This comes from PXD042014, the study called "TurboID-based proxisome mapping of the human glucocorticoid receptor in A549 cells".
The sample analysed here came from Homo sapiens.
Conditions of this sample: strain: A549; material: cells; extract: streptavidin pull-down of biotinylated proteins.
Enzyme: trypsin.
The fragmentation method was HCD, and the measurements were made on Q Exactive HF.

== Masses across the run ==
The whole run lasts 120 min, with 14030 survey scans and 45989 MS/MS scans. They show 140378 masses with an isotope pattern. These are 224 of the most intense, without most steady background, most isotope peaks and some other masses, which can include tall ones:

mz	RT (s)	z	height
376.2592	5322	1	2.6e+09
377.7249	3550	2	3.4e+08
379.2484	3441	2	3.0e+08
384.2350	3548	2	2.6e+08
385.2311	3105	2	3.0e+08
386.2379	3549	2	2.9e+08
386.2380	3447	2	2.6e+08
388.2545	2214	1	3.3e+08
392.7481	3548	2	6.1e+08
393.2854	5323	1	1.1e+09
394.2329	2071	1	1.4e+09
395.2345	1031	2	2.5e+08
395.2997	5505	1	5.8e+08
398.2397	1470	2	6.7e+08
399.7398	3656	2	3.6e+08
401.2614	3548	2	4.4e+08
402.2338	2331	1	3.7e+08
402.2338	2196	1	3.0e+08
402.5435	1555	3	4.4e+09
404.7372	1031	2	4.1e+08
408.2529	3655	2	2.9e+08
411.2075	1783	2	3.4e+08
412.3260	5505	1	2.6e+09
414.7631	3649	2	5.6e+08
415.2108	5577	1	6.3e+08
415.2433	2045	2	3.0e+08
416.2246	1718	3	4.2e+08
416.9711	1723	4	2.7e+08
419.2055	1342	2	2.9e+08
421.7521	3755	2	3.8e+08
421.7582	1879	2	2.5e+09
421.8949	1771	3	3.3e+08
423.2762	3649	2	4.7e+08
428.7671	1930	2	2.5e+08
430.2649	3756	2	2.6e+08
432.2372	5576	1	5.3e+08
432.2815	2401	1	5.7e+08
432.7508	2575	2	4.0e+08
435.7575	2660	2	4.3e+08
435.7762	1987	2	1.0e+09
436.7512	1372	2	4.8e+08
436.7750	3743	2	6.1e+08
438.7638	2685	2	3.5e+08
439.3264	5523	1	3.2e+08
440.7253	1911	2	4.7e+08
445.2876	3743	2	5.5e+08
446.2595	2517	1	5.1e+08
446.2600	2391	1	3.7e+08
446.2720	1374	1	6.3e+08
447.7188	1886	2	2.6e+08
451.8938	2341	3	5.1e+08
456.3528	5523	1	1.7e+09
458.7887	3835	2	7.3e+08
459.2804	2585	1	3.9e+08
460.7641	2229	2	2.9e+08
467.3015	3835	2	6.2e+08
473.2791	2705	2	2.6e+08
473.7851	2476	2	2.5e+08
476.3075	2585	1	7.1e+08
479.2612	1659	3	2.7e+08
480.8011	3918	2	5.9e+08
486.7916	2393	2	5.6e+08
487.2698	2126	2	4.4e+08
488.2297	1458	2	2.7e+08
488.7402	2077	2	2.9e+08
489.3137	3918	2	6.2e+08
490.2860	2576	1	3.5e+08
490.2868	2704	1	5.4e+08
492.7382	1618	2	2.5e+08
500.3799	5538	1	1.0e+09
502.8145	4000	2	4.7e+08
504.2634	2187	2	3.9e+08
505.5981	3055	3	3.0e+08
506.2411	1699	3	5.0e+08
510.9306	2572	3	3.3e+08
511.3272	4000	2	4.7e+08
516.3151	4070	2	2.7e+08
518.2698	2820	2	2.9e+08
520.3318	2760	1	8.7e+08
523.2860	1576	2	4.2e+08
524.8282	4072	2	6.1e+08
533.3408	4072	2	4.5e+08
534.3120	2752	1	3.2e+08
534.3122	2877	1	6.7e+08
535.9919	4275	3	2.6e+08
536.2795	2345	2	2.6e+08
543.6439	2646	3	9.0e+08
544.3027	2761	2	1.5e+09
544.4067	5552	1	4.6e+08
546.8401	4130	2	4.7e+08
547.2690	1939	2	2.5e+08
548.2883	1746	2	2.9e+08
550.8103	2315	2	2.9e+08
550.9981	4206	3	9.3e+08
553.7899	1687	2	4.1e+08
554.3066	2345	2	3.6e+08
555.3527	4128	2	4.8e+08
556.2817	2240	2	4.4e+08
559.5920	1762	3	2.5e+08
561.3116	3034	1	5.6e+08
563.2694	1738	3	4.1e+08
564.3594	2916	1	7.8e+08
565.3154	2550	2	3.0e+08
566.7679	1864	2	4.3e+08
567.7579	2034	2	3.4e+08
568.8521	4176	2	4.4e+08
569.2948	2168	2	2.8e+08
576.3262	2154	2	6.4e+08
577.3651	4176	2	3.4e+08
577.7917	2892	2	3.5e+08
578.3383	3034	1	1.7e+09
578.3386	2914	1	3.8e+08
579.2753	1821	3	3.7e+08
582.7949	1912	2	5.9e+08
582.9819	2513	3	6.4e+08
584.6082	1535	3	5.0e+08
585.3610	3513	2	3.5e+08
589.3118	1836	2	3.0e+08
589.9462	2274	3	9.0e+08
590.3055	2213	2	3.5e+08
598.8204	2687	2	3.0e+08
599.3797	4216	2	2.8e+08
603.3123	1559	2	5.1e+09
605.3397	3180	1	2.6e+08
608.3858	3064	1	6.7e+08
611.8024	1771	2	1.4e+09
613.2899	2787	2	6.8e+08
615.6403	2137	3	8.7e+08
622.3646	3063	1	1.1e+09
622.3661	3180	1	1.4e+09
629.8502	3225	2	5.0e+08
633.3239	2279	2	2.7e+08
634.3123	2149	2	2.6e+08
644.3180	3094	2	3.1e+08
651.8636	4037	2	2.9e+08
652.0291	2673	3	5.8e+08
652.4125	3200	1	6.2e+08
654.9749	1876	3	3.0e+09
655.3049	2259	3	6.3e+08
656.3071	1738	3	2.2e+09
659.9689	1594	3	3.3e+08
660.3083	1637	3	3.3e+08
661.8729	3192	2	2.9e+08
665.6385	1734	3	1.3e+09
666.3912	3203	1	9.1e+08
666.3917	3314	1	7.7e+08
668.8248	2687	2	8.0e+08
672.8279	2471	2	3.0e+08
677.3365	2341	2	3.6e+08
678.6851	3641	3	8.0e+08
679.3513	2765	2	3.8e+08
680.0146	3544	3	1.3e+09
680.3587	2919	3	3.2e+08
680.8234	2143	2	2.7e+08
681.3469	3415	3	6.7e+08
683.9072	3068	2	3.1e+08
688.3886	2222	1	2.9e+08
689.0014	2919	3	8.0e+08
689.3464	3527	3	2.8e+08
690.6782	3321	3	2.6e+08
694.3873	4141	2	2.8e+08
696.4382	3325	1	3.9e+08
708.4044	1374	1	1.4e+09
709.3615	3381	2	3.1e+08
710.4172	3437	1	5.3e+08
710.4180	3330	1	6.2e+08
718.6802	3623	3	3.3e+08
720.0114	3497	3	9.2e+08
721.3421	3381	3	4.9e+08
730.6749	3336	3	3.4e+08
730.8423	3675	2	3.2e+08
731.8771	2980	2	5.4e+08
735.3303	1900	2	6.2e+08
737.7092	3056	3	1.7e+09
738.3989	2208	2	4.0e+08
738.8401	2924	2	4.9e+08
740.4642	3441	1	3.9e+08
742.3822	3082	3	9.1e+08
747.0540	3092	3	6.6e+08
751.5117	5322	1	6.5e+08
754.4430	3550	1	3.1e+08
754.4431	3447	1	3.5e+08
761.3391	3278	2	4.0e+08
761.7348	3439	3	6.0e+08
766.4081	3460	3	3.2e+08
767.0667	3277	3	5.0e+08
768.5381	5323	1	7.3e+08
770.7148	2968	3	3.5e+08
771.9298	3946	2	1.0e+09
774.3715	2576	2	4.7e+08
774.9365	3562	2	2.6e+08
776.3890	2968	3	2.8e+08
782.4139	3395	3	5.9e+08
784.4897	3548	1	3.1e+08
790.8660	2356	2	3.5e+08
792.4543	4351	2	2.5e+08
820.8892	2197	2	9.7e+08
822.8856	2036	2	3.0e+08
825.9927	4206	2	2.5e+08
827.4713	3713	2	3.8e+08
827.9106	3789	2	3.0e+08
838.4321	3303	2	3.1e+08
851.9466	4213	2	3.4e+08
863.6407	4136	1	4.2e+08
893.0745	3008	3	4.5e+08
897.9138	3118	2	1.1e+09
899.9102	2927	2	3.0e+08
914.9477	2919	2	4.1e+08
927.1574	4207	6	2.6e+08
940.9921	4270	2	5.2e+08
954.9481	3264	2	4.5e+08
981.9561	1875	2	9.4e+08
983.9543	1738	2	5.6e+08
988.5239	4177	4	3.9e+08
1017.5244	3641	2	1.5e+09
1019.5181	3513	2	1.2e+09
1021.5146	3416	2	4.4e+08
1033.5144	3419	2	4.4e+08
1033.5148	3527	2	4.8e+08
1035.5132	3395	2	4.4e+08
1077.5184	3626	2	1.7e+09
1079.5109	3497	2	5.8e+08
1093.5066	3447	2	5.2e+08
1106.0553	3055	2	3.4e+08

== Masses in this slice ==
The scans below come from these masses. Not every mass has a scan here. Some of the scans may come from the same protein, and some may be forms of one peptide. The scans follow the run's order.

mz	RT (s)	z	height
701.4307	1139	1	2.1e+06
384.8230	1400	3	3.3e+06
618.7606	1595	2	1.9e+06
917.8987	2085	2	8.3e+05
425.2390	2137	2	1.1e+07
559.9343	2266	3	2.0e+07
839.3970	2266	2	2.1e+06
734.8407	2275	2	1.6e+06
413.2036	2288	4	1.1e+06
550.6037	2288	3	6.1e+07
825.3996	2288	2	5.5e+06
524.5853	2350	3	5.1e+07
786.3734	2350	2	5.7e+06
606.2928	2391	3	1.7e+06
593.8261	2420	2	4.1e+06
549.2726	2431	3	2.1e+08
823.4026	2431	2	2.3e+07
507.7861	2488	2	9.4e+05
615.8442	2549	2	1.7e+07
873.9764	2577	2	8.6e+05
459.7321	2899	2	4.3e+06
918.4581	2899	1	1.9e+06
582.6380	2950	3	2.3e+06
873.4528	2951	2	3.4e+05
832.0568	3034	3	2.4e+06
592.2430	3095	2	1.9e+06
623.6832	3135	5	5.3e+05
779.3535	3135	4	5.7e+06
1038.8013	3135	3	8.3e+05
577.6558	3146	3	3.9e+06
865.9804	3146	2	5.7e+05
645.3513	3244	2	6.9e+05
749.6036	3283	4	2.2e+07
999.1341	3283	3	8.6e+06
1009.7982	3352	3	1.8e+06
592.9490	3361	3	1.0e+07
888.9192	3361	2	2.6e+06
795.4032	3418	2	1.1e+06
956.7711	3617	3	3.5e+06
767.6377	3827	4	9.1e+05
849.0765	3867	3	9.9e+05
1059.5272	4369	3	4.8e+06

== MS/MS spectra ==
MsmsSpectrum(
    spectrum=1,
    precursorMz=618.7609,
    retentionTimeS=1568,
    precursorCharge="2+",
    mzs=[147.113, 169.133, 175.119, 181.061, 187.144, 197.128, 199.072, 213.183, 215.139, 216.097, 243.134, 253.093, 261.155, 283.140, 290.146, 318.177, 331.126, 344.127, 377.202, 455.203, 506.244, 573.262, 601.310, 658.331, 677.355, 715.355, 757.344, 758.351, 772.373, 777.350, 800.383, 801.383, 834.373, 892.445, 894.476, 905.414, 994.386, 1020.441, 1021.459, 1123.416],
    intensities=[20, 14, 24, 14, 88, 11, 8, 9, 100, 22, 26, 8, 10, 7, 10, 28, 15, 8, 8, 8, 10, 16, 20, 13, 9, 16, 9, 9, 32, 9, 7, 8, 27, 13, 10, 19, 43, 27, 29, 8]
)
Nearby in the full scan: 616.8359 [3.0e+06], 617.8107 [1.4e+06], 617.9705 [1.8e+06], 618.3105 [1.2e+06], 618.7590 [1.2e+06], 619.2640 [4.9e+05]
Possible peptides:
#1 LEC(cys)GGGPWGNK 90%
Source protein: Aldehyde dehydrogenase 1A1 (ALDH1A1, P00352)
Fragment matches: 147.113 y1 | 261.155 y2 | 318.177 y3 | 601.310 y5 | 658.331 y6 | 715.355 y7 | 772.373 y8 | 994.386 y9 | 243.134 b2 | 215.139 a2 | 455.203 internal PWGN

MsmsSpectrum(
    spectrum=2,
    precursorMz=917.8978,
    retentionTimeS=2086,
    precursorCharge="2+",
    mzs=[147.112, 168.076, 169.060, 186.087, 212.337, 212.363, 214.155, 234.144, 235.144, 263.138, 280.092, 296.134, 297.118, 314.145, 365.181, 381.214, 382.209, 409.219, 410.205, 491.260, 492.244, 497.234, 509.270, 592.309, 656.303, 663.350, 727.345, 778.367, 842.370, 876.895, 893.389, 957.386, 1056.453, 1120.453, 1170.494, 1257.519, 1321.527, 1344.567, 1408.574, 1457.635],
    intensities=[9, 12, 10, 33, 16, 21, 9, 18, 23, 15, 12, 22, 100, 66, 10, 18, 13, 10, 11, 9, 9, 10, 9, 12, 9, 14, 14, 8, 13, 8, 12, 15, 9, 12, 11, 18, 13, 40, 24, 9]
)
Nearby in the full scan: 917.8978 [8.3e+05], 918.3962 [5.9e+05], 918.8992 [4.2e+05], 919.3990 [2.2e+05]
Possible peptides:
#1 QGQISSNYDDAM(ox)QFSK 99%
Source protein: Zinc finger protein 281 (ZNF281, Q9Y2X9)
Fragment matches: 147.112 y1 | 234.144 y2 | 381.214 y3 | 509.270 y4 | 656.303 y5 | 727.345 y6 | 842.370 y7 | 957.386 y8 | 1120.453 y9 | 1321.527 y11 | 1408.574 y12 | 186.087 b2 | 314.145 b3 | 491.260 y4-H2O | 492.244 y4-NH3 | 592.309 y5-CH4SO | 778.367 y7-CH4SO | 1056.453 y9-CH4SO | 1344.567 y12-CH4SO | 168.076 b2-H2O | 169.060 b2-NH3 | 296.134 b3-H2O | 297.118 b3-NH3 | 409.219 b4-H2O | 410.205 b4-NH3 | 497.234 b5-NH3

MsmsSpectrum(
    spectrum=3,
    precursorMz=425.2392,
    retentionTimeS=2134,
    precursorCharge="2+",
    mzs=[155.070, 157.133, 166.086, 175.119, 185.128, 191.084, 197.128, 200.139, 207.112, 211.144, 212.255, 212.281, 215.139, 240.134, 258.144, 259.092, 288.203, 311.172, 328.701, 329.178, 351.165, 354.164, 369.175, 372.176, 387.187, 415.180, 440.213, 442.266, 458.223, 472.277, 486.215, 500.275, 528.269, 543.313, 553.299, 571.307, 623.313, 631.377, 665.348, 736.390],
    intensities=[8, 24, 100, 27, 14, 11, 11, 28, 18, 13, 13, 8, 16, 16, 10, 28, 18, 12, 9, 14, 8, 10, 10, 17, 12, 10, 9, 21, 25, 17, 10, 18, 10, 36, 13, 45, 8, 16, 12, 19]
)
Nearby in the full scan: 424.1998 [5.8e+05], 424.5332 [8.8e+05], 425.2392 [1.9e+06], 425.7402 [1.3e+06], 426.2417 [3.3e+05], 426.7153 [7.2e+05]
Possible peptides:
#1 IAKEEIF 98%
Source protein: Aldehyde dehydrogenase 1A1 (ALDH1A1, P00352) (or a close relative)
Fragment matches: 166.086 y1 | 665.348 y5 | 736.390 y6 | 185.128 b2 | 442.266 b4 | 571.307 b5 | 553.299 b5-H2O | 157.133 a2 | 543.313 a5 | 311.172 internal AKE-H2O | 329.178 internal AKE | 354.164 internal EEI-H2O | 369.175 internal KEE-H2O | 372.176 internal EEI | 387.187 internal KEE | 458.223 internal AKEE

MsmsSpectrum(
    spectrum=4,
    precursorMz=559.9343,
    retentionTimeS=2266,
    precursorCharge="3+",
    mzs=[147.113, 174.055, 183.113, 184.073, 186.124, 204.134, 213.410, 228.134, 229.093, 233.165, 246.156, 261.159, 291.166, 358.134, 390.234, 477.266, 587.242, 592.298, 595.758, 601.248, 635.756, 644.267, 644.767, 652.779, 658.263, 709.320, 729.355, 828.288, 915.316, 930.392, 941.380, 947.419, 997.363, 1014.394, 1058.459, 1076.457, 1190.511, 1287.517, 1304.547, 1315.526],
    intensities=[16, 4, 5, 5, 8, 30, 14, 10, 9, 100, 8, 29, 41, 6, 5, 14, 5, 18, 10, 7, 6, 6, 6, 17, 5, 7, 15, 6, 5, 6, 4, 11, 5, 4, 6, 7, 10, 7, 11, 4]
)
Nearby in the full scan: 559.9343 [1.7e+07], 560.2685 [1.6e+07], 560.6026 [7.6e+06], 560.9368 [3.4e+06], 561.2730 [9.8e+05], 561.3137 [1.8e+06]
Possible peptides:
#1 IFINNEW(diox)HDSVSGK 90%
Source protein: Aldehyde dehydrogenase 1A1 (ALDH1A1, P00352)
Fragment matches: 147.113 y1 | 204.134 y2 | 291.166 y3 | 390.234 y4 | 477.266 y5 | 592.298 y6 | 729.355 y7 | 947.419 y8 | 1076.457 y9 | 1190.511 y10 | 595.758 y10++ | 1304.547 y11 | 652.779 y11++ | 709.320 y12++ | 261.159 b2 | 186.124 y2-H2O | 930.392 y8-NH3 | 1058.459 y9-H2O | 587.242 y10-NH3++ | 1287.517 y11-NH3 | 644.267 y11-NH3++ | 233.165 a2 | 228.134 internal IN | 229.093 internal NN | 358.134 internal NNE | 644.767 y11-NH3++ 13C

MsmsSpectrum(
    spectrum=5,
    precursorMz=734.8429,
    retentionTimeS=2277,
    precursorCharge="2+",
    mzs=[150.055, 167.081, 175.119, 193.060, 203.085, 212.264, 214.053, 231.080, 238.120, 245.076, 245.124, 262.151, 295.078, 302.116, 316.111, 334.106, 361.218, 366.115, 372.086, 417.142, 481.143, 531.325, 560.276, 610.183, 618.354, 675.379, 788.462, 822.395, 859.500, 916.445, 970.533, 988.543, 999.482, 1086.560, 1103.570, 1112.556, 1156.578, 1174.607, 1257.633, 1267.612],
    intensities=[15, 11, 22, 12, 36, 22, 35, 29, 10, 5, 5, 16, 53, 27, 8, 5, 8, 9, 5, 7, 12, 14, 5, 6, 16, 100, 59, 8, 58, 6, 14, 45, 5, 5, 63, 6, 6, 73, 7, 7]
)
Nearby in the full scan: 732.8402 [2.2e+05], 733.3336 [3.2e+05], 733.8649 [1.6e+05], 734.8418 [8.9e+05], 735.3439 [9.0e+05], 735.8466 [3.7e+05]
Possible peptides:
#1 M(ox)M(ox)ADEALGSGLVSR 99%
Source protein: Delta(3,5)-Delta(2,4)-dienoyl-CoA isomerase, mitochondrial (ECH1, Q13011)
Fragment matches: 175.119 y1 | 262.151 y2 | 361.218 y3 | 531.325 y5 | 618.354 y6 | 675.379 y7 | 788.462 y8 | 859.500 y9 | 988.543 y10 | 1103.570 y11 | 1174.607 y12 | 295.078 b2 | 366.115 b3 | 481.143 b4 | 610.183 b5 | 245.124 y2-NH3 | 970.533 y10-H2O | 231.080 b2-CH4SO | 302.116 b3-CH4SO | 417.142 b4-CH4SO | 245.076 internal DE | 334.106 internal M(ox)AD

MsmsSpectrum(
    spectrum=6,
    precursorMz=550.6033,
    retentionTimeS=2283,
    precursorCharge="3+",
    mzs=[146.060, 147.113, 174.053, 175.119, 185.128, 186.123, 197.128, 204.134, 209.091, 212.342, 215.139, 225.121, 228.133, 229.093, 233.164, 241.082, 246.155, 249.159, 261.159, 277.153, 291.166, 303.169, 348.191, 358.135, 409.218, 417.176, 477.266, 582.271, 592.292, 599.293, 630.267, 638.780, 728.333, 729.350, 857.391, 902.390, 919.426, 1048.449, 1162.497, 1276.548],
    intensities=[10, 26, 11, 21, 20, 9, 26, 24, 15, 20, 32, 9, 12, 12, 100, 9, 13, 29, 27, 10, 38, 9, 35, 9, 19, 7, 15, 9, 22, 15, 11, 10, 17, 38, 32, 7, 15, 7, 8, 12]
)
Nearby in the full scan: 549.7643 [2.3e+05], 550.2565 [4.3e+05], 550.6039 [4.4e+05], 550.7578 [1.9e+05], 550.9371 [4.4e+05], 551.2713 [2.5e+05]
Compared with scan 4, the neutral mass is about 27.99 Da lighter. Recurring here: that scan's b2, y1, y2, y3, y5, y6 and y7. Shifted by that mass, divided by the ion's charge: that scan's y8 to 919.426, y11 to 1276.548, y11++ to 638.780.
Possible peptides:
#1 IFINNEW(kyn)HDSVSGK 90%
Source protein: Aldehyde dehydrogenase 1A1 (ALDH1A1, P00352)
Fragment matches: 147.113 y1 | 204.134 y2 | 291.166 y3 | 477.266 y5 | 592.292 y6 | 729.350 y7 | 919.426 y8 | 1276.548 y11 | 638.780 y11++ | 261.159 b2 | 186.123 y2-H2O | 902.390 y8-NH3 | 630.267 y11-NH3++ | 233.164 a2 | 228.133 internal IN | 229.093 internal NN | 358.135 internal NNE

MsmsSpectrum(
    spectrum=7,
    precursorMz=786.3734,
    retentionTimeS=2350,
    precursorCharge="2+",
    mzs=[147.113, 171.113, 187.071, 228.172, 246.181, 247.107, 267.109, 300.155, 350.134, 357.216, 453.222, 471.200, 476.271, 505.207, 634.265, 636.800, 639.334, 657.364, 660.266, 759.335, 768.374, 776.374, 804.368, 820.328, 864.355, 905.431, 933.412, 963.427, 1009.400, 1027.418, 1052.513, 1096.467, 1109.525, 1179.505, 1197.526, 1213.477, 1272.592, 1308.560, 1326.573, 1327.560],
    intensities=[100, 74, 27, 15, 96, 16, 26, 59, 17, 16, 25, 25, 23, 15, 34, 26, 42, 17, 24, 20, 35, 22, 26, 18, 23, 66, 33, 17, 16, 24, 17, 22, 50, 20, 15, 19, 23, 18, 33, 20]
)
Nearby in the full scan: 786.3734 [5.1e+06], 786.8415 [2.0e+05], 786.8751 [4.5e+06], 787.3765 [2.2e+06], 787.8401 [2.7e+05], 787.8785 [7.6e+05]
Possible peptides:
#1 LGEYGFHEYTEVK 99%
Source protein: Aldehyde dehydrogenase 1A1 (ALDH1A1, P00352)
Fragment matches: 147.113 y1 | 246.181 y2 | 476.271 y4 | 639.334 y5 | 768.374 y6 | 905.431 y7 | 453.222 y7++ | 1052.513 y8 | 1109.525 y9 | 1272.592 y10 | 636.800 y10++ | 171.113 b2 | 300.155 b3 | 804.368 b7 | 933.412 b8 | 1096.467 b9 | 1197.526 b10 | 1326.573 b11 | 228.172 y2-H2O | 357.216 y3-H2O | 1179.505 b10-H2O | 1308.560 b11-H2O | 776.374 a7 | 187.071 internal GE | 267.109 internal HE | 350.134 internal GEY | 471.200 internal GFHE

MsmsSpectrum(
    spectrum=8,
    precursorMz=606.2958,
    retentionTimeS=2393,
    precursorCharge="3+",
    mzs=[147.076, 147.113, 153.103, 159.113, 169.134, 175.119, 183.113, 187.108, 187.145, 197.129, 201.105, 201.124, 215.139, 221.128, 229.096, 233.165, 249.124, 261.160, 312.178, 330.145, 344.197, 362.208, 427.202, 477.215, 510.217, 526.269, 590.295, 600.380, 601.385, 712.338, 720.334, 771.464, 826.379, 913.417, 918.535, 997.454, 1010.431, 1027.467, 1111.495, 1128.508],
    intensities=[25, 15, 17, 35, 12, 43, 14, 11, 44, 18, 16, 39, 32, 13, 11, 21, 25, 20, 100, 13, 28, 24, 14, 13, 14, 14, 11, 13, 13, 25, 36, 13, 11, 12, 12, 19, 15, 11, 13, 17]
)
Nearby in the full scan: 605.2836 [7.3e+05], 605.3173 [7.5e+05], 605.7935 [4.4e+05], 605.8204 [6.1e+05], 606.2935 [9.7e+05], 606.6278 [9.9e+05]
Possible peptides:
#1 VPMTFITNSNGEVDHR 99%
Source protein: Zinc finger protein 281 (ZNF281, Q9Y2X9)
Fragment matches: 175.119 y1 | 312.178 y2 | 427.202 y3 | 526.269 y4 | 712.338 y6 | 826.379 y7 | 913.417 y8 | 1027.467 y9 | 1128.508 y10 | 197.129 b2 | 1010.431 y9-NH3 | 1111.495 y10-NH3 | 169.134 a2 | 344.197 internal TFI-H2O | 362.208 internal TFI | 477.215 internal PMTF

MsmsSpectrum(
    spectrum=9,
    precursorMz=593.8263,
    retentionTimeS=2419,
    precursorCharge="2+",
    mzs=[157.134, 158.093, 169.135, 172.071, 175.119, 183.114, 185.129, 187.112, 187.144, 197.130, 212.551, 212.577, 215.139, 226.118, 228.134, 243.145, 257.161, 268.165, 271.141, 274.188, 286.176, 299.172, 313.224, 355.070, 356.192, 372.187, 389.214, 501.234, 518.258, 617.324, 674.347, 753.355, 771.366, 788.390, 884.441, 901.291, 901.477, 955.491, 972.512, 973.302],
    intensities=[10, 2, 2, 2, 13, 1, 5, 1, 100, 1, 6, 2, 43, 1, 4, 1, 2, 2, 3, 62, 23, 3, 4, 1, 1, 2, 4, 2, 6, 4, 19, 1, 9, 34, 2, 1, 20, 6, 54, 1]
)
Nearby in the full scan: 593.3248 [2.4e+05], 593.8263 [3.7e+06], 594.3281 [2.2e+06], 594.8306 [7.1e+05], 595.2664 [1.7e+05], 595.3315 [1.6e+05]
Possible peptides:
#1 TIALNGVEDVR 99%
Source protein: Mitochondrial import inner membrane translocase subunit TIM50 (TIMM50, Q3ZCQ8)
Fragment matches: 175.119 y1 | 274.188 y2 | 389.214 y3 | 518.258 y4 | 617.324 y5 | 674.347 y6 | 788.390 y7 | 901.477 y8 | 972.512 y9 | 215.139 b2 | 286.176 b3 | 158.093 y1-NH3 | 257.161 y2-NH3 | 372.187 y3-NH3 | 501.234 y4-NH3 | 771.366 y7-NH3 | 884.441 y8-NH3 | 955.491 y9-NH3 | 197.130 b2-H2O | 268.165 b3-H2O | 187.144 a2 | 157.134 internal IA-CO | 172.071 internal NG | 185.129 internal IA | 228.134 internal LN | 271.141 internal NGV | 299.172 internal ALN | 356.192 internal ALNG

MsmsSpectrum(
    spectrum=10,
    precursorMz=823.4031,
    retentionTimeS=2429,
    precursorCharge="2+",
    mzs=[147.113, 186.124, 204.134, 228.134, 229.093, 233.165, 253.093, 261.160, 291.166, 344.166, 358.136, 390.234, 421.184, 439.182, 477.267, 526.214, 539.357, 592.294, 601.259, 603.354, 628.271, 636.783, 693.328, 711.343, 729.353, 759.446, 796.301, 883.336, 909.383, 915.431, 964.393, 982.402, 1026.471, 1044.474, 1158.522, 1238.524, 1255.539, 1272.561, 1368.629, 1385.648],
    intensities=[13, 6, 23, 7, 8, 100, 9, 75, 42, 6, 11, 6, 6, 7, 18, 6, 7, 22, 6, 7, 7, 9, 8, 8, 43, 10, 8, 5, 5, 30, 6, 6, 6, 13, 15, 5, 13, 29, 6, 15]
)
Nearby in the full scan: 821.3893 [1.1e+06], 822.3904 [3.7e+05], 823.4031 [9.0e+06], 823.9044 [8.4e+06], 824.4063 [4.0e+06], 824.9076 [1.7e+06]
Relative to scan 6, this peptide measures about 4.00 Da lighter. Recurring here: scan 6's b2, y1, y2, y3, y5, y6 and y7. Moved by the same mass, divided by the ion's charge: that scan's y8 to 915.431, y11 to 1272.561, y11++ to 636.783.
Possible peptides:
#1 IFINNEWHDSVSGK 99%
Source protein: Aldehyde dehydrogenase 1A1 (ALDH1A1, P00352)
Fragment matches: 147.113 y1 | 204.134 y2 | 291.166 y3 | 390.234 y4 | 477.267 y5 | 592.294 y6 | 729.353 y7 | 915.431 y8 | 1044.474 y9 | 1158.522 y10 | 1272.561 y11 | 636.783 y11++ | 1385.648 y12 | 693.328 y12++ | 261.160 b2 | 186.124 y2-H2O | 711.343 y7-H2O | 1026.471 y9-H2O | 1255.539 y11-NH3 | 628.271 y11-NH3++ | 1368.629 y12-NH3 | 233.165 a2 | 228.134 internal IN | 229.093 internal NN | 253.093 internal HD | 358.136 internal NNE

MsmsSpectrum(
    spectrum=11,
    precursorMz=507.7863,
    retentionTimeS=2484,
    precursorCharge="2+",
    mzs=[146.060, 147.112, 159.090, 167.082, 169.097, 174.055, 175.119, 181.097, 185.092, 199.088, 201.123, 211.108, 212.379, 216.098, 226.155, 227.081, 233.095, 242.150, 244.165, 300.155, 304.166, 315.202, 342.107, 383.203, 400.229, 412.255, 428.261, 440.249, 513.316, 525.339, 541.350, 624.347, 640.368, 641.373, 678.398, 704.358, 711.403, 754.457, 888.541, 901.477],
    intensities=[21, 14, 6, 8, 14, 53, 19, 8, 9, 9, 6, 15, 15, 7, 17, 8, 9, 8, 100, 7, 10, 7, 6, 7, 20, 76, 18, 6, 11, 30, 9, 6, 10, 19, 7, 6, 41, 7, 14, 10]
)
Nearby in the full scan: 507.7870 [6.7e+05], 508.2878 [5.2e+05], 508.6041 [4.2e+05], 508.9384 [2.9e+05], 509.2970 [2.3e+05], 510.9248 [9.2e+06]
Possible peptides:
#1 IW(kyn)ADIPAPK 90%
Source protein: Alpha-aminoadipic semialdehyde dehydrogenase (ALDH7A1, P49419)
Fragment matches: 147.112 y1 | 244.165 y2 | 315.202 y3 | 412.255 y4 | 525.339 y5 | 640.368 y6 | 711.403 y7 | 901.477 y8 | 304.166 b2 | 226.155 y2-H2O | 169.097 internal PA | 300.155 internal ADI | 159.090 imm W

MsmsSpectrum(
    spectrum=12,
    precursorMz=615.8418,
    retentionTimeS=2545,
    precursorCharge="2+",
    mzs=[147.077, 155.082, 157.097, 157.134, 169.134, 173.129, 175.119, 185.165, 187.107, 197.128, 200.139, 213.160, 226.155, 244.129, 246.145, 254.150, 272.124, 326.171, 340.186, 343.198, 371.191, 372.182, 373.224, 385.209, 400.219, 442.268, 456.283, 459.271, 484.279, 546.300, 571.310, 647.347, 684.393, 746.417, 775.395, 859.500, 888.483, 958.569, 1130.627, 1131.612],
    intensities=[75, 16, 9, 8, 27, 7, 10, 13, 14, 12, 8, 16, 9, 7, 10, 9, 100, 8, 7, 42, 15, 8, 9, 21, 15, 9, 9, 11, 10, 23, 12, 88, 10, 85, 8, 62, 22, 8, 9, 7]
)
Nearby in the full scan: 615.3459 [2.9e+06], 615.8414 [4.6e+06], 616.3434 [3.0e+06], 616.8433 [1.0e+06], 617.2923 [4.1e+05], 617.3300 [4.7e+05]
Possible peptides:
#1 IAKEEIFGPVQ 99%
Source protein: Aldehyde dehydrogenase 1A1 (ALDH1A1, P00352) (or a close relative)
Fragment matches: 147.077 y1 | 246.145 y2 | 343.198 y3 | 400.219 y4 | 442.268 b4 | 571.310 b5 | 684.393 b6 | 888.483 b8 | 326.171 y3-NH3 | 157.134 a2 | 254.150 internal GPV

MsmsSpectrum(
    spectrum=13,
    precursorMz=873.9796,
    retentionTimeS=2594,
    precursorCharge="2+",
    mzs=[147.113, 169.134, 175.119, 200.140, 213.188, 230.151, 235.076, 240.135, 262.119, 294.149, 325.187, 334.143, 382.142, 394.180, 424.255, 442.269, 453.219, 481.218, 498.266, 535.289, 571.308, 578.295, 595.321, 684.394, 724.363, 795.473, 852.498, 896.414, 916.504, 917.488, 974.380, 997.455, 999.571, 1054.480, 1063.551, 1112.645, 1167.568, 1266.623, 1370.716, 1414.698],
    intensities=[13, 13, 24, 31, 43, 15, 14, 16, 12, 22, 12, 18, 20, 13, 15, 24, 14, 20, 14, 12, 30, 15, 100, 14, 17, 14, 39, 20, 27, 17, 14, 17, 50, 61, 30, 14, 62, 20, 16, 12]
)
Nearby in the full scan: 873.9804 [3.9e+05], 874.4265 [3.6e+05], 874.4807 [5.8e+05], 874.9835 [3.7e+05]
Against scan 12, this peptide measures about 516.28 Da heavier. Shared peaks include scan 12's b4, b5 and b6. Shifted by that mass: scan 12's y4 to 916.504 (y8 here).
Possible peptides:
#1 IAKEEIFGPVQQIM(ox)K 99%
Source protein: Aldehyde dehydrogenase 1A1 (ALDH1A1, P00352)
Fragment matches: 147.113 y1 | 294.149 y2 | 535.289 y4 | 916.504 y8 | 1063.551 y9 | 442.269 b4 | 571.308 b5 | 684.394 b6 | 230.151 y2-CH4SO | 795.473 y7-CH4SO | 852.498 y8-CH4SO | 999.571 y9-CH4SO | 1112.645 y10-CH4SO | 424.255 b4-H2O

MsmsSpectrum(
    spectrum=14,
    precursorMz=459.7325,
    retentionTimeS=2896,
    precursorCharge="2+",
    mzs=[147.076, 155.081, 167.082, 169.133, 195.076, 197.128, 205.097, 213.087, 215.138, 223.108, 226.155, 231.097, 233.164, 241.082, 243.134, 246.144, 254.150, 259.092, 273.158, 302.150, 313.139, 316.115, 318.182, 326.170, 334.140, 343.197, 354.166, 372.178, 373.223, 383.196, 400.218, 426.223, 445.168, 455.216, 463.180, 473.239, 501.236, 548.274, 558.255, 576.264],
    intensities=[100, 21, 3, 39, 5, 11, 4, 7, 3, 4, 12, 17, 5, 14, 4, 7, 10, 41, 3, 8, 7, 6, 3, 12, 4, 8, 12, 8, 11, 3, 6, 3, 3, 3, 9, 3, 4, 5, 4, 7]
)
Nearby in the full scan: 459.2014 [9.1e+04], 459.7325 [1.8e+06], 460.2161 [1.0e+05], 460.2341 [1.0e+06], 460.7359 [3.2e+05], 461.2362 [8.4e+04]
Compared with scan 12, the neutral mass is about 312.22 Da lighter. The peaks in common include scan 12's y1, y2, y3 and y4. Shifted by that mass: scan 12's b5 to 259.092 (b2 here), b6 to 372.178 (b3 here), b8 to 576.264 (b5 here).
Possible peptides:
#1 EEIFGPVQ 99%
Source protein: Aldehyde dehydrogenase 1A1 (ALDH1A1, P00352) (or a close relative)
Fragment matches: 147.076 y1 | 246.144 y2 | 343.197 y3 | 400.218 y4 | 259.092 b2 | 372.178 b3 | 576.264 b5 | 326.170 y3-NH3 | 383.196 y4-NH3 | 241.082 b2-H2O | 354.166 b3-H2O | 501.236 b4-H2O | 558.255 b5-H2O | 231.097 a2 | 548.274 a5 | 155.081 internal GP | 169.133 internal PV-CO | 197.128 internal PV | 205.097 internal FG | 215.138 internal EI-CO | 243.134 internal EI | 254.150 internal GPV | 302.150 internal FGP | 318.182 internal IFG

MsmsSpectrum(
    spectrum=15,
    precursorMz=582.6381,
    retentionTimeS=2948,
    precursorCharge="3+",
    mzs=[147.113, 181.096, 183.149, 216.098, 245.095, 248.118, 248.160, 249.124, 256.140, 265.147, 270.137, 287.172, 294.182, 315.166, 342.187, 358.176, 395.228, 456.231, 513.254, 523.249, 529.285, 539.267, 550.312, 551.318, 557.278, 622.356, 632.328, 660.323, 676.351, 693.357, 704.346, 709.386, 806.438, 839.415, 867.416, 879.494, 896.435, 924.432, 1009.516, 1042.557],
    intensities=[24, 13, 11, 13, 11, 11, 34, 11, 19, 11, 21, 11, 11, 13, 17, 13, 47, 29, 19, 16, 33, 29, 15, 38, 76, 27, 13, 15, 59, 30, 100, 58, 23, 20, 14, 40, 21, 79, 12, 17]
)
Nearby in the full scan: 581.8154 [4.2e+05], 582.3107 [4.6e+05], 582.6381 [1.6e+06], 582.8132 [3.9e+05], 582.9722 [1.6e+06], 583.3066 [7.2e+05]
Possible peptides:
#1 RANNTFYGLSAGVFTK 99%
Source protein: Aldehyde dehydrogenase 1A1 (ALDH1A1, P00352)
Fragment matches: 147.113 y1 | 248.160 y2 | 395.228 y3 | 551.318 y5 | 622.356 y6 | 709.386 y7 | 879.494 y9 | 1042.557 y10 | 342.187 b3 | 456.231 b4 | 557.278 b5 | 704.346 b6 | 867.416 b7 | 924.432 b8 | 539.267 b5-H2O | 270.137 b5-H2O++ | 529.285 a5 | 676.351 a6 | 839.415 a7 | 896.435 a8 | 216.098 internal NT | 249.124 internal TF | 315.166 internal SAGV

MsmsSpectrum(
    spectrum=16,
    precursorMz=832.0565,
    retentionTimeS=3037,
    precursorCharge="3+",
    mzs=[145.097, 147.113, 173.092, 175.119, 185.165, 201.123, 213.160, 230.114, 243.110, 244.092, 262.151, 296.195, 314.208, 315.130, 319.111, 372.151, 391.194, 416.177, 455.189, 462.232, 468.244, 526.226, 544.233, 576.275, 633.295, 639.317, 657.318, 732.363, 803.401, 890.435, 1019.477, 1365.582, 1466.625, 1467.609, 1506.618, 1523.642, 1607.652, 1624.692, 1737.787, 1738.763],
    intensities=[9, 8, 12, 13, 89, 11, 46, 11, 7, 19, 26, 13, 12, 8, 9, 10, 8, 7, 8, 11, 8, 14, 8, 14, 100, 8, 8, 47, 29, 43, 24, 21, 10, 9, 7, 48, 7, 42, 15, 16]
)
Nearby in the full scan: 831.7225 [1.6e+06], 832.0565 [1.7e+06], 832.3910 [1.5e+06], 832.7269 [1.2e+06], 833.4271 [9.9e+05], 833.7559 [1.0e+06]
Possible peptides: unknown

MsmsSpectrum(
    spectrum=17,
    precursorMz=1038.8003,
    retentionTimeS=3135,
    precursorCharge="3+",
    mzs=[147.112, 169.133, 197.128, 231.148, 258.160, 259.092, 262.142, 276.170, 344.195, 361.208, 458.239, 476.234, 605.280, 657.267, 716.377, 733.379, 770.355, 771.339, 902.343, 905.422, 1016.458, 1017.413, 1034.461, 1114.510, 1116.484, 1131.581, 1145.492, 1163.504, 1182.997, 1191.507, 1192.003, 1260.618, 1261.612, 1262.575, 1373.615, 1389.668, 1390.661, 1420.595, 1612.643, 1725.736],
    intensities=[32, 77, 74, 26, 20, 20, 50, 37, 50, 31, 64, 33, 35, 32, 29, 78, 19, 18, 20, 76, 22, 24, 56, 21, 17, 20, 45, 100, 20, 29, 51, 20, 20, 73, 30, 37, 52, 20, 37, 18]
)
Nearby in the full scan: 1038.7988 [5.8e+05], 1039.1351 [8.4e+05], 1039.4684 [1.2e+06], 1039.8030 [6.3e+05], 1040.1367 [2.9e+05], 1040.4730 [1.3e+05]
Possible peptides:
#1 KFPVFNPATEEELC(cys)QVEEGDKEDVDK 90%
Source protein: Aldehyde dehydrogenase 1A1 (ALDH1A1, P00352)
Fragment matches: 147.112 y1 | 262.142 y2 | 361.208 y3 | 476.234 y4 | 605.280 y5 | 733.379 y6 | 905.422 y8 | 1034.461 y9 | 1163.504 y10 | 1262.575 y11 | 1612.643 y13 | 1725.736 y14 | 276.170 b2 | 1131.581 b10 | 1260.618 b11 | 1389.668 b12 | 1191.507 b20++ | 1016.458 y9-H2O | 1145.492 y10-H2O | 1373.615 y12-NH3 | 258.160 b2-H2O | 716.377 b6-NH3 | 1182.997 b20-NH3++ | 169.133 internal PV-CO | 197.128 internal PV | 259.092 internal EE | 344.195 internal FPV | 458.239 internal PVFN | 657.267 internal PATEEE | 1192.003 b20++ 13C | 1261.612 b11 13C | 1390.661 b12 13C

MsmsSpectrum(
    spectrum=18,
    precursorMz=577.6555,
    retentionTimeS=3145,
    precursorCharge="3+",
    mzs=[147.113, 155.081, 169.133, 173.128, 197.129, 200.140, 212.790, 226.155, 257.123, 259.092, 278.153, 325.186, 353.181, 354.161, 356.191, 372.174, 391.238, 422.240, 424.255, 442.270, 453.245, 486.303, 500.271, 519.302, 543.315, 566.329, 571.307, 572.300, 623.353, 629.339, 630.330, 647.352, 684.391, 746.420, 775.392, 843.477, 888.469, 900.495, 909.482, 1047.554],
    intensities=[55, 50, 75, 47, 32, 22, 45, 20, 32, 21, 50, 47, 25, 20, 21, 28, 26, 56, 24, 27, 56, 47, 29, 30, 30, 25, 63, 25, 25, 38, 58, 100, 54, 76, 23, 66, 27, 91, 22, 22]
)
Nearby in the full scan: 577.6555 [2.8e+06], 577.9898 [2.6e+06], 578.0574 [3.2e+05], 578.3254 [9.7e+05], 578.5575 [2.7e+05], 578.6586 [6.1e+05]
Relative to scan 13, the neutral mass is about 16.00 Da lighter. Shared peaks include scan 13's b4, b5, b6 and y1. Moved by the same mass: scan 13's y2 to 278.153, y8 to 900.495, y9 to 1047.554.
Possible peptides:
#1 IAKEEIFGPVQQIMK 99%
Source protein: Aldehyde dehydrogenase 1A1 (ALDH1A1, P00352)
Fragment matches: 147.113 y1 | 278.153 y2 | 391.238 y3 | 647.352 y5 | 746.420 y6 | 843.477 y7 | 422.240 y7++ | 900.495 y8 | 1047.554 y9 | 442.270 b4 | 571.307 b5 | 684.391 b6 | 630.330 y5-NH3 | 424.255 b4-H2O | 543.315 a5 | 155.081 internal GP | 169.133 internal PV-CO | 197.129 internal PV | 200.140 internal AK | 257.123 internal QQ | 259.092 internal EE | 325.186 internal PVQ | 356.191 internal VQQ | 372.174 internal EEI | 453.245 internal PVQQ | 500.271 internal KEEI | 566.329 internal PVQQI

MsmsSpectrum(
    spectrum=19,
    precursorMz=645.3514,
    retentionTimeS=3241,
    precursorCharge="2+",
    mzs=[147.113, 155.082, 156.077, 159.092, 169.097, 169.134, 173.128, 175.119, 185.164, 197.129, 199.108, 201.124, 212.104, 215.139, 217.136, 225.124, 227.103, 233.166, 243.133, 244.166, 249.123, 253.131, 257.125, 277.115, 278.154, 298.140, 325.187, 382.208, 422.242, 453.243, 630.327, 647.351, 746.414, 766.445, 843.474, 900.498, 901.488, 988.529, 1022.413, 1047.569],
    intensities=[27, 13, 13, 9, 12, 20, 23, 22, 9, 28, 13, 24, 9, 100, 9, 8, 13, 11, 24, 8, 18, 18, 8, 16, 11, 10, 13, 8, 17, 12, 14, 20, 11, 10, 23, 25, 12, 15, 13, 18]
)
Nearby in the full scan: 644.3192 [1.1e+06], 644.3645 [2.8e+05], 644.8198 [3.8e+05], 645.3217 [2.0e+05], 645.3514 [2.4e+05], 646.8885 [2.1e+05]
Against scan 18, this peptide measures about 441.26 Da lighter. Recurring here: scan 18's y1, y2, y5, y6, y7, y7++, y8 and y9. Shifted by that mass: that scan's b6 to 243.133 (b2 here).
Possible peptides:
#1 EIFGPVQQIMK 99%
Source protein: Aldehyde dehydrogenase 1A1 (ALDH1A1, P00352)
Fragment matches: 147.113 y1 | 278.154 y2 | 647.351 y5 | 746.414 y6 | 843.474 y7 | 422.242 y7++ | 900.498 y8 | 1047.569 y9 | 243.133 b2 | 630.327 y5-NH3 | 225.124 b2-H2O | 215.139 a2 | 155.082 internal GP | 169.134 internal PV-CO | 197.129 internal PV | 257.125 internal QQ | 325.187 internal PVQ | 382.208 internal GPVQ | 453.243 internal PVQQ

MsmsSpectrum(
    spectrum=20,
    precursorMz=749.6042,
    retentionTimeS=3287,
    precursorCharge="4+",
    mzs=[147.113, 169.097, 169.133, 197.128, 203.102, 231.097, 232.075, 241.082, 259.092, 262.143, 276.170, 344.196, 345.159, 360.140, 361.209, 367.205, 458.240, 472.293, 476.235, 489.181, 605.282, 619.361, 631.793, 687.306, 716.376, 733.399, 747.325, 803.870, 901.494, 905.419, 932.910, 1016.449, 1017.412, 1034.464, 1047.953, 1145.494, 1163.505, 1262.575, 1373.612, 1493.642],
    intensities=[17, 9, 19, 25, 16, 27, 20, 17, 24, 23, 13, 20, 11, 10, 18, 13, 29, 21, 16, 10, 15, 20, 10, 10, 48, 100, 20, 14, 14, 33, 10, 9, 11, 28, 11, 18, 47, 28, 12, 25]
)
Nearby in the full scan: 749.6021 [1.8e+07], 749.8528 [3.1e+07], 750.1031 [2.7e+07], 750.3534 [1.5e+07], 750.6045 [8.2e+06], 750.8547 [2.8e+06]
Against scan 17, the neutral mass is about 118.99 Da lighter. Shared peaks include scan 17's y2, y3, y4, y5, y8, y9, y10 and y11. Moved by the same mass: scan 17's y13 to 1493.642.
Possible peptides:
#1 KFPVFNPATEEELCQVEEGDKEDVDK 99%
Source protein: Aldehyde dehydrogenase 1A1 (ALDH1A1, P00352)
Fragment matches: 147.113 y1 | 262.143 y2 | 361.209 y3 | 476.235 y4 | 605.282 y5 | 905.419 y8 | 1034.464 y9 | 1163.505 y10 | 1262.575 y11 | 631.793 y11++ | 1493.642 y13 | 747.325 y13++ | 803.870 y14++ | 932.910 y16++ | 1047.953 y18++ | 276.170 b2 | 472.293 b4 | 619.361 b5 | 733.399 b6 | 367.205 b6++ | 901.494 b8 | 1016.449 y9-H2O | 1145.494 y10-H2O | 1373.612 y12-NH3 | 687.306 y12-NH3++ | 716.376 b6-NH3 | 169.097 internal PA | 169.133 internal PV-CO | 197.128 internal PV | 203.102 internal TE-CO | 231.097 internal TE | 232.075 internal CQ | 241.082 internal EE-H2O | 259.092 internal EE | 344.196 internal FPV | 345.159 internal LCQ | 360.140 internal TEE | 458.240 internal PVFN | 489.181 internal TEEE

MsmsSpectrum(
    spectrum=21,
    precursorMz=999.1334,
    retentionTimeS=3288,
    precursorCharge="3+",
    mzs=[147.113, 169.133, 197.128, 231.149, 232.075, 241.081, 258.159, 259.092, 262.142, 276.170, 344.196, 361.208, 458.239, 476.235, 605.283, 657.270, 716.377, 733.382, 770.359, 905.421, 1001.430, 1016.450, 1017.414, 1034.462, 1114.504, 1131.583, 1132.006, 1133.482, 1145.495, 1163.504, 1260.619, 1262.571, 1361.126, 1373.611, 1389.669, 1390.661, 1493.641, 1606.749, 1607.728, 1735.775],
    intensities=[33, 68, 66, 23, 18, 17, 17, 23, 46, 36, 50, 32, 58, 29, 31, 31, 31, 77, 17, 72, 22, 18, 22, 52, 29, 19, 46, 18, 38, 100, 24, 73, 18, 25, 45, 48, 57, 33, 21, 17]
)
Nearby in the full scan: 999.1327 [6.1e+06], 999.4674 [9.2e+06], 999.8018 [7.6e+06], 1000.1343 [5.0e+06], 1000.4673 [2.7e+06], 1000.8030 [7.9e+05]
The same neutral mass as scan 20, in a different charge state and at about the same time. The peaks in common include that scan's y3, y4, y5, y8, y9, y10, y11 and y13.
Possible peptides:
#1 KFPVFNPATEEELCQVEEGDKEDVDK 99%
Source protein: Aldehyde dehydrogenase 1A1 (ALDH1A1, P00352)
Fragment matches: 147.113 y1 | 262.142 y2 | 361.208 y3 | 476.235 y4 | 605.283 y5 | 733.382 y6 | 905.421 y8 | 1034.462 y9 | 1163.504 y10 | 1262.571 y11 | 1493.641 y13 | 1735.775 y15 | 276.170 b2 | 1131.583 b10 | 1260.619 b11 | 1389.669 b12 | 1132.006 b20++ | 1016.450 y9-H2O | 1145.495 y10-H2O | 1373.611 y12-NH3 | 258.159 b2-H2O | 716.377 b6-NH3 | 169.133 internal PV-CO | 197.128 internal PV | 232.075 internal CQ | 241.081 internal EE-H2O | 259.092 internal EE | 344.196 internal FPV | 458.239 internal PVFN | 657.270 internal PATEEE | 1390.661 b12 13C

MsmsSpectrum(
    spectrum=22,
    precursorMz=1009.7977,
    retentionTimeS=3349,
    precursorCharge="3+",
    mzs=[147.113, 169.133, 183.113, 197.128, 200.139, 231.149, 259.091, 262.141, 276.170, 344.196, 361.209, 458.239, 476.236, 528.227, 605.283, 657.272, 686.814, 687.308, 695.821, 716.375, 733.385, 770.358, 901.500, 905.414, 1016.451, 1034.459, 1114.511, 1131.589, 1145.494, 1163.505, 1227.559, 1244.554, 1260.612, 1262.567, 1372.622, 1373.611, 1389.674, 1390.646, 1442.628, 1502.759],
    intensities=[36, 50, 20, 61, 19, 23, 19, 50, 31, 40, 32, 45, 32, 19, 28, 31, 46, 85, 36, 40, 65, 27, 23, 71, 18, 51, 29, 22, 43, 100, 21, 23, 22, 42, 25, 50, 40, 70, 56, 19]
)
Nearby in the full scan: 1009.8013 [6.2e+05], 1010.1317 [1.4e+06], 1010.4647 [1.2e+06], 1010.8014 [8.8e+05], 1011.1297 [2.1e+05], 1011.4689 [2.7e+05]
Relative to scan 20, the neutral mass is about 31.98 Da heavier. The peaks in common include that scan's y2, y3, y4, y5, y8, y9, y10 and y11.
Possible peptides:
#1 KFPVFNPATEEELC(diox)QVEEGDKEDVDK 90%
Source protein: Aldehyde dehydrogenase 1A1 (ALDH1A1, P00352)
Fragment matches: 147.113 y1 | 262.141 y2 | 361.209 y3 | 476.236 y4 | 605.283 y5 | 733.385 y6 | 905.414 y8 | 1034.459 y9 | 1163.505 y10 | 1262.567 y11 | 1390.646 y12 | 695.821 y12++ | 276.170 b2 | 901.500 b8 | 1131.589 b10 | 1260.612 b11 | 1389.674 b12 | 1502.759 b13 | 1016.451 y9-H2O | 1145.494 y10-H2O | 1244.554 y11-H2O | 1373.611 y12-NH3 | 687.308 y12-NH3++ | 716.375 b6-NH3 | 1372.622 b12-NH3 | 686.814 b12-NH3++ | 169.133 internal PV-CO | 197.128 internal PV | 259.091 internal EE | 344.196 internal FPV | 458.239 internal PVFN | 657.272 internal PATEEE

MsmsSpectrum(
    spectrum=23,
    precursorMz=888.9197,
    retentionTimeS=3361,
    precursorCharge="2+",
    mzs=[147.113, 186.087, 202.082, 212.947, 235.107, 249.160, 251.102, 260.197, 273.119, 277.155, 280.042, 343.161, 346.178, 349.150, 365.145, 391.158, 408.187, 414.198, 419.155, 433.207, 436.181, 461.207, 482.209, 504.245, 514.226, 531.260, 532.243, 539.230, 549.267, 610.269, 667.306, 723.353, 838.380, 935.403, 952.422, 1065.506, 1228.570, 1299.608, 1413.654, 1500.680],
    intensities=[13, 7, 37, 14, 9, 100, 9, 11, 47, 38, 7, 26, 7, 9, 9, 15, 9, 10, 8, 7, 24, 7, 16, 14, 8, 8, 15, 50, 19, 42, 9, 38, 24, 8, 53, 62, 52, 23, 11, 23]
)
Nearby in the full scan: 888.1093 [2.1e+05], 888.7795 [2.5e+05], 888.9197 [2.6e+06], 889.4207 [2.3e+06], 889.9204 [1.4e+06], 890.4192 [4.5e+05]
Possible peptides:
#1 LYSNAYLNDLAGC(cys)IK 90%
Source protein: Aldehyde dehydrogenase 1A1 (ALDH1A1, P00352)
Fragment matches: 147.113 y1 | 260.197 y2 | 482.209 y3 | 539.230 y4 | 610.269 y5 | 723.353 y6 | 838.380 y7 | 952.422 y8 | 1065.506 y9 | 1228.570 y10 | 1299.608 y11 | 1413.654 y12 | 1500.680 y13 | 277.155 b2 | 549.267 b5 | 935.403 y8-NH3 | 346.178 b3-H2O | 461.207 b4-NH3 | 531.260 b5-H2O | 532.243 b5-NH3 | 249.160 a2 | 186.087 internal NA | 202.082 internal SN | 235.107 internal AY | 251.102 internal YS | 273.119 internal SNA | 280.042 internal GC(cys) | 343.161 internal LND | 349.150 internal NAY | 365.145 internal YSN | 414.198 internal NDLA | 436.181 internal YSNA

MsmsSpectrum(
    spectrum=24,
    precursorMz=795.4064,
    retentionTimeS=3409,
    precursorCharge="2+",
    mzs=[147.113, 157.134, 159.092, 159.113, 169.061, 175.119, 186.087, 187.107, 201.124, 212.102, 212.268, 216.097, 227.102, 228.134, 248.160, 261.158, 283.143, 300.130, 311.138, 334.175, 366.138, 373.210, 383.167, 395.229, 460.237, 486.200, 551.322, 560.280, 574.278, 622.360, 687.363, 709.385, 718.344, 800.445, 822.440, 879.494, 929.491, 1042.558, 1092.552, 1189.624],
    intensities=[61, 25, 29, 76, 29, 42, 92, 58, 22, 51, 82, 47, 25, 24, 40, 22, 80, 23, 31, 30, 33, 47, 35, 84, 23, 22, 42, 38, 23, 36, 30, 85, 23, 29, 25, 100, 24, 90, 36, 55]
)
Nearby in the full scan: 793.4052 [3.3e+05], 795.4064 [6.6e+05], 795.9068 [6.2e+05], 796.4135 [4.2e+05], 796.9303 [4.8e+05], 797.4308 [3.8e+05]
Compared with scan 15, this peptide measures about 156.09 Da lighter. The peaks in common include scan 15's y1, y2, y3, y5, y6, y7, y9 and y10. Moved by the same mass: scan 15's b3 to 186.087 (b2 here), b4 to 300.130 (b3 here).
Possible peptides:
#1 ANNTFYGLSAGVFTK 90%
Source protein: Aldehyde dehydrogenase 1A1 (ALDH1A1, P00352)
Fragment matches: 147.113 y1 | 248.160 y2 | 395.229 y3 | 551.322 y5 | 622.360 y6 | 709.385 y7 | 879.494 y9 | 1042.558 y10 | 1189.624 y11 | 186.087 b2 | 300.130 b3 | 169.061 b2-NH3 | 383.167 b4-H2O | 201.124 internal LS | 216.097 internal NT | 228.134 internal AGV | 283.143 internal FY-CO | 311.138 internal FY | 334.175 internal YGL

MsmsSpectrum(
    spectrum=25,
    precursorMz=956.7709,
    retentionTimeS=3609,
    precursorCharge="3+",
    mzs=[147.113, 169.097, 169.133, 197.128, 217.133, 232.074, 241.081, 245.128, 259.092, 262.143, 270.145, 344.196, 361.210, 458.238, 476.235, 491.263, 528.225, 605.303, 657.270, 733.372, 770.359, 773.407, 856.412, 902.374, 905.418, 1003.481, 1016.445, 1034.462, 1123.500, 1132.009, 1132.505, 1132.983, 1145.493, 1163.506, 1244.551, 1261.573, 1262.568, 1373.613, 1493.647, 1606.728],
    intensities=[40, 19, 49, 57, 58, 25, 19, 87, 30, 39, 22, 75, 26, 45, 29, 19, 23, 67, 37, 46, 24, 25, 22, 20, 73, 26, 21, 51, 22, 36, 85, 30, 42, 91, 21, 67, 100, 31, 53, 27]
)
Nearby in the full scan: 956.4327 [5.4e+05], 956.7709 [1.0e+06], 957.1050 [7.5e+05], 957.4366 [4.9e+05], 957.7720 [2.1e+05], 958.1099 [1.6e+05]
Possible peptides:
#1 FPVFNPATEEELCQVEEGDKEDVDK selected as M+1 95%
Source protein: Aldehyde dehydrogenase 1A1 (ALDH1A1, P00352)
Fragment matches: 147.113 y1 | 262.143 y2 | 361.210 y3 | 476.235 y4 | 733.372 y6 | 905.418 y8 | 1034.462 y9 | 1163.506 y10 | 1262.568 y11 | 1493.647 y13 | 1606.728 y14 | 245.128 b2 | 344.196 b3 | 491.263 b4 | 605.303 b5 | 773.407 b7 | 1003.481 b9 | 1261.573 b11 | 1132.009 b20++ | 1016.445 y9-H2O | 1145.493 y10-H2O | 1373.613 y12-NH3 | 1244.551 b11-NH3 | 1123.500 b20-NH3++ | 217.133 a2 | 169.097 internal PA | 169.133 internal PV-CO | 197.128 internal PV | 232.074 internal CQ | 241.081 internal EE-H2O | 259.092 internal EE | 270.145 internal PAT | 458.238 internal PVFN | 657.270 internal PATEEE | 1132.505 b20++ 13C

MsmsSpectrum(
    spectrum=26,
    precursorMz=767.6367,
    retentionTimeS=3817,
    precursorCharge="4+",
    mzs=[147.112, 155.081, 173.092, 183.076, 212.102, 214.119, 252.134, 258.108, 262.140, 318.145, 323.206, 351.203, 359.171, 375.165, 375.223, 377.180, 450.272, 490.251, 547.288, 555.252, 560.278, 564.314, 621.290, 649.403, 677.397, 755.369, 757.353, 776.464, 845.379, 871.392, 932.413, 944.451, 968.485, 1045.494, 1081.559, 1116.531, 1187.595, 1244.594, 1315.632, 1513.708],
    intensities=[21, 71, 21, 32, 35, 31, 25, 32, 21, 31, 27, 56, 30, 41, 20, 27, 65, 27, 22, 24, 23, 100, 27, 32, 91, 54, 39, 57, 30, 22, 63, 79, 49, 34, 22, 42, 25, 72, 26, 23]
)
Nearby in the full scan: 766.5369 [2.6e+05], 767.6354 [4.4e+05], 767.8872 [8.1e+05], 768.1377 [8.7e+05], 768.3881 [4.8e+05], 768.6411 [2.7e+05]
Possible peptides:
#1 EAGFPPGVVNIVPGYGPTAGAAISSHMDIDK 99%
Source protein: Aldehyde dehydrogenase 1A1 (ALDH1A1, P00352)
Fragment matches: 147.112 y1 | 262.140 y2 | 375.223 y3 | 490.251 y4 | 621.290 y5 | 845.379 y7 | 932.413 y8 | 1045.494 y9 | 1116.531 y10 | 1244.594 y12 | 1315.632 y13 | 1513.708 y15 | 944.451 y19++ | 258.108 b3 | 755.369 b8 | 968.485 b10 | 1081.559 b11 | 183.076 b2-H2O | 173.092 a2 | 155.081 internal PG | 214.119 internal VN | 252.134 internal PPG | 318.145 internal PGY | 351.203 internal PPGV | 375.165 internal PGYG | 450.272 internal PPGVV | 564.314 internal PPGVVN

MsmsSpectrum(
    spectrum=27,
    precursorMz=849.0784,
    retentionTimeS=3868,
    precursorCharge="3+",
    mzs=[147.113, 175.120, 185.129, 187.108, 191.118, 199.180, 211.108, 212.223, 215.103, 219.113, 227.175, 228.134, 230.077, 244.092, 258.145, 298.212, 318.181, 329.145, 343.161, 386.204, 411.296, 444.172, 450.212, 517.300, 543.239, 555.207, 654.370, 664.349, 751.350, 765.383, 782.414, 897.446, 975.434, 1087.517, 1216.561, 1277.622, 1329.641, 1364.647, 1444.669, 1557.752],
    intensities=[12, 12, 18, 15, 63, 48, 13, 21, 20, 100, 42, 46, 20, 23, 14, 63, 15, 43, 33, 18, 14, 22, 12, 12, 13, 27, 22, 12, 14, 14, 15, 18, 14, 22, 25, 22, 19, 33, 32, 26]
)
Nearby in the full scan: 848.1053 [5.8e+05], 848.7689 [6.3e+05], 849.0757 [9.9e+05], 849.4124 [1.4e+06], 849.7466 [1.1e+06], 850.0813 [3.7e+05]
Possible peptides:
#1 FAVQDVNDVLDLEW(kyn)DQHLEQK 90%
Source protein: Nuclear pore complex protein Nup214 (NUP214, P35658)
Fragment matches: 147.113 y1 | 517.300 y4 | 782.414 y6 | 897.446 y7 | 1087.517 y8 | 1329.641 y10 | 1444.669 y11 | 1557.752 y12 | 219.113 b2 | 318.181 b3 | 258.145 y2-NH3 | 386.204 y3-H2O | 765.383 y6-NH3 | 191.118 a2 | 187.108 internal DV-CO | 215.103 internal DV | 228.134 internal VQ | 230.077 internal ND | 244.092 internal QD | 329.145 internal DVN | 343.161 internal VQD | 444.172 internal DVND

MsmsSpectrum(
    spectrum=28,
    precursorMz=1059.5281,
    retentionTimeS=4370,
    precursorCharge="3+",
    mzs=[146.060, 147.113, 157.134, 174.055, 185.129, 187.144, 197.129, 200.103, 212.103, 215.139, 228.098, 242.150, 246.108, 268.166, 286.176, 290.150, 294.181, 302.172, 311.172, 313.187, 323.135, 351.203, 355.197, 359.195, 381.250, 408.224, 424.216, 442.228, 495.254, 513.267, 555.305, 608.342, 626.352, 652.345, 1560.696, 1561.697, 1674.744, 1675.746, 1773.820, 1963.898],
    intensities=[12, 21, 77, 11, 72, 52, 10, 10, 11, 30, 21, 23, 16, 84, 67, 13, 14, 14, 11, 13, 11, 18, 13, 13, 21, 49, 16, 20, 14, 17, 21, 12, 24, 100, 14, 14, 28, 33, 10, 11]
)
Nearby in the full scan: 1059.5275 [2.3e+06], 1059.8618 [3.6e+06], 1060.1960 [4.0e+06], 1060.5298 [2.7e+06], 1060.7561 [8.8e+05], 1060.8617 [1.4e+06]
Possible peptides:
#1 AITISSALQAGTVWVN(deam)CYGVVSAQCPFGGFK selected as M+1 30%
#2 AITISSALQAGTVWVNCYGVVSAQCPFGGFK selected as M+2 10%
#3 AITISSALQ(deam)AGTVWVNCYGVVSAQCPFGGFK selected as M+1 10%
#4 AITISSALQAGTVWVNCYGVVSAQ(deam)CPFGGFK selected as M+1 5%
#5 another sequence or form 45%
Either deamidation, or the instrument picked a heavier isotope.
Source protein: Aldehyde dehydrogenase 1A1 (ALDH1A1, P00352), if the peptide is right
Fragment matches (top candidate): 147.113 y1 | 294.181 y2 | 351.203 y3 | 408.224 y4 | 652.345 y6 | 185.129 b2 | 286.176 b3 | 268.166 b3-H2O | 381.250 b4-H2O | 626.352 b7-H2O | 157.134 a2 | 187.144 internal IT-CO | 197.129 internal IT-H2O | 200.103 internal QA | 215.139 internal IT | 228.098 internal SSA-H2O | 242.150 internal LQ | 246.108 internal SSA | 302.172 internal TIS | 313.187 internal ALQ | 359.195 internal ISSA

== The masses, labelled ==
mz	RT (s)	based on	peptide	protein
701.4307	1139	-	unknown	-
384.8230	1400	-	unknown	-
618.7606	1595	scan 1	LEC(cys)GGGPWGNK	ALDH1A1
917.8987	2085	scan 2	QGQISSNYDDAM(ox)QFSK	ZNF281
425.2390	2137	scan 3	IAKEEIF	ALDH1A1 (or a close relative)
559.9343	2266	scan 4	IFINNEW(diox)HDSVSGK	ALDH1A1
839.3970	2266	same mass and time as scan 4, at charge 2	IFINNEW(diox)HDSVSGK	ALDH1A1
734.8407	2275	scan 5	M(ox)M(ox)ADEALGSGLVSR	ECH1
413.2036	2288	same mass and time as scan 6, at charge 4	IFINNEW(kyn)HDSVSGK	ALDH1A1
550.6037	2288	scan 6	IFINNEW(kyn)HDSVSGK	ALDH1A1
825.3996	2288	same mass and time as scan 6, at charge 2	IFINNEW(kyn)HDSVSGK	ALDH1A1
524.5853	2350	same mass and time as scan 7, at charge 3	LGEYGFHEYTEVK	ALDH1A1
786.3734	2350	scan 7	LGEYGFHEYTEVK	ALDH1A1
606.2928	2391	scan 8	VPMTFITNSNGEVDHR	ZNF281
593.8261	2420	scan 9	TIALNGVEDVR	TIMM50
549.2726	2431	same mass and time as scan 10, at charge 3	IFINNEWHDSVSGK	ALDH1A1
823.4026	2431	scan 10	IFINNEWHDSVSGK	ALDH1A1
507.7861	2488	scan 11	IW(kyn)ADIPAPK	ALDH7A1
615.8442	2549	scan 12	IAKEEIFGPVQ	ALDH1A1 (or a close relative)
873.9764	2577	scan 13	IAKEEIFGPVQQIM(ox)K	ALDH1A1
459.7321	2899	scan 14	EEIFGPVQ	ALDH1A1 (or a close relative)
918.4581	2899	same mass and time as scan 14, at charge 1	EEIFGPVQ	ALDH1A1 (or a close relative)
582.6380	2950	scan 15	RANNTFYGLSAGVFTK	ALDH1A1
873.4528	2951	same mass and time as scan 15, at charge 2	RANNTFYGLSAGVFTK	ALDH1A1
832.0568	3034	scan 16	unknown	-
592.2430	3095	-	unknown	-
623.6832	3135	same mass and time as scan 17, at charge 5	KFPVFNPATEEELC(cys)QVEEGDKEDVDK	ALDH1A1
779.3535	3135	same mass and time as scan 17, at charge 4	KFPVFNPATEEELC(cys)QVEEGDKEDVDK	ALDH1A1
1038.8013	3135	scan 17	KFPVFNPATEEELC(cys)QVEEGDKEDVDK	ALDH1A1
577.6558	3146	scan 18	IAKEEIFGPVQQIMK	ALDH1A1
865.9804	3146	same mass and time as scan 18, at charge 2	IAKEEIFGPVQQIMK	ALDH1A1
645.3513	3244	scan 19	EIFGPVQQIMK	ALDH1A1
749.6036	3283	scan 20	KFPVFNPATEEELCQVEEGDKEDVDK	ALDH1A1
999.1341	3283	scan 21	KFPVFNPATEEELCQVEEGDKEDVDK	ALDH1A1
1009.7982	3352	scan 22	KFPVFNPATEEELC(diox)QVEEGDKEDVDK	ALDH1A1
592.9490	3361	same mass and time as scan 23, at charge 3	LYSNAYLNDLAGC(cys)IK	ALDH1A1
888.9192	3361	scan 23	LYSNAYLNDLAGC(cys)IK	ALDH1A1
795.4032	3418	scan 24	ANNTFYGLSAGVFTK	ALDH1A1
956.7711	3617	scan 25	FPVFNPATEEELCQVEEGDKEDVDK selected as M+1	ALDH1A1
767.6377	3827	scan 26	EAGFPPGVVNIVPGYGPTAGAAISSHMDIDK	ALDH1A1
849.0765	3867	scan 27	FAVQDVNDVLDLEW(kyn)DQHLEQK	NUP214
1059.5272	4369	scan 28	AITISSALQAGTVWVN(deam)CYGVVSAQCPFGGFK selected as M+1 (only a guess)	ALDH1A1, if the peptide is right

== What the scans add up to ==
- Scans 1, 3, 4, 6, 7, 10, 12, 13, 14, 15, 17, 18, 19, 20, 21, 22, 23, 24, 25 and 26: 14 peptides of Aldehyde dehydrogenase 1A1 (ALDH1A1, P00352). These scans cover residues 23-62, 114-128, 211-241, 368-378, 396-410, 420-435 and 478-490 of its 501 residues. 3 of the peptides could also come from a close relative. Scan 28 may belong here too.
- Scans 2 and 8: 2 peptides of Zinc finger protein 281 (ZNF281, Q9Y2X9). These scans cover residues 524-539 and 845-860 of its 895 residues.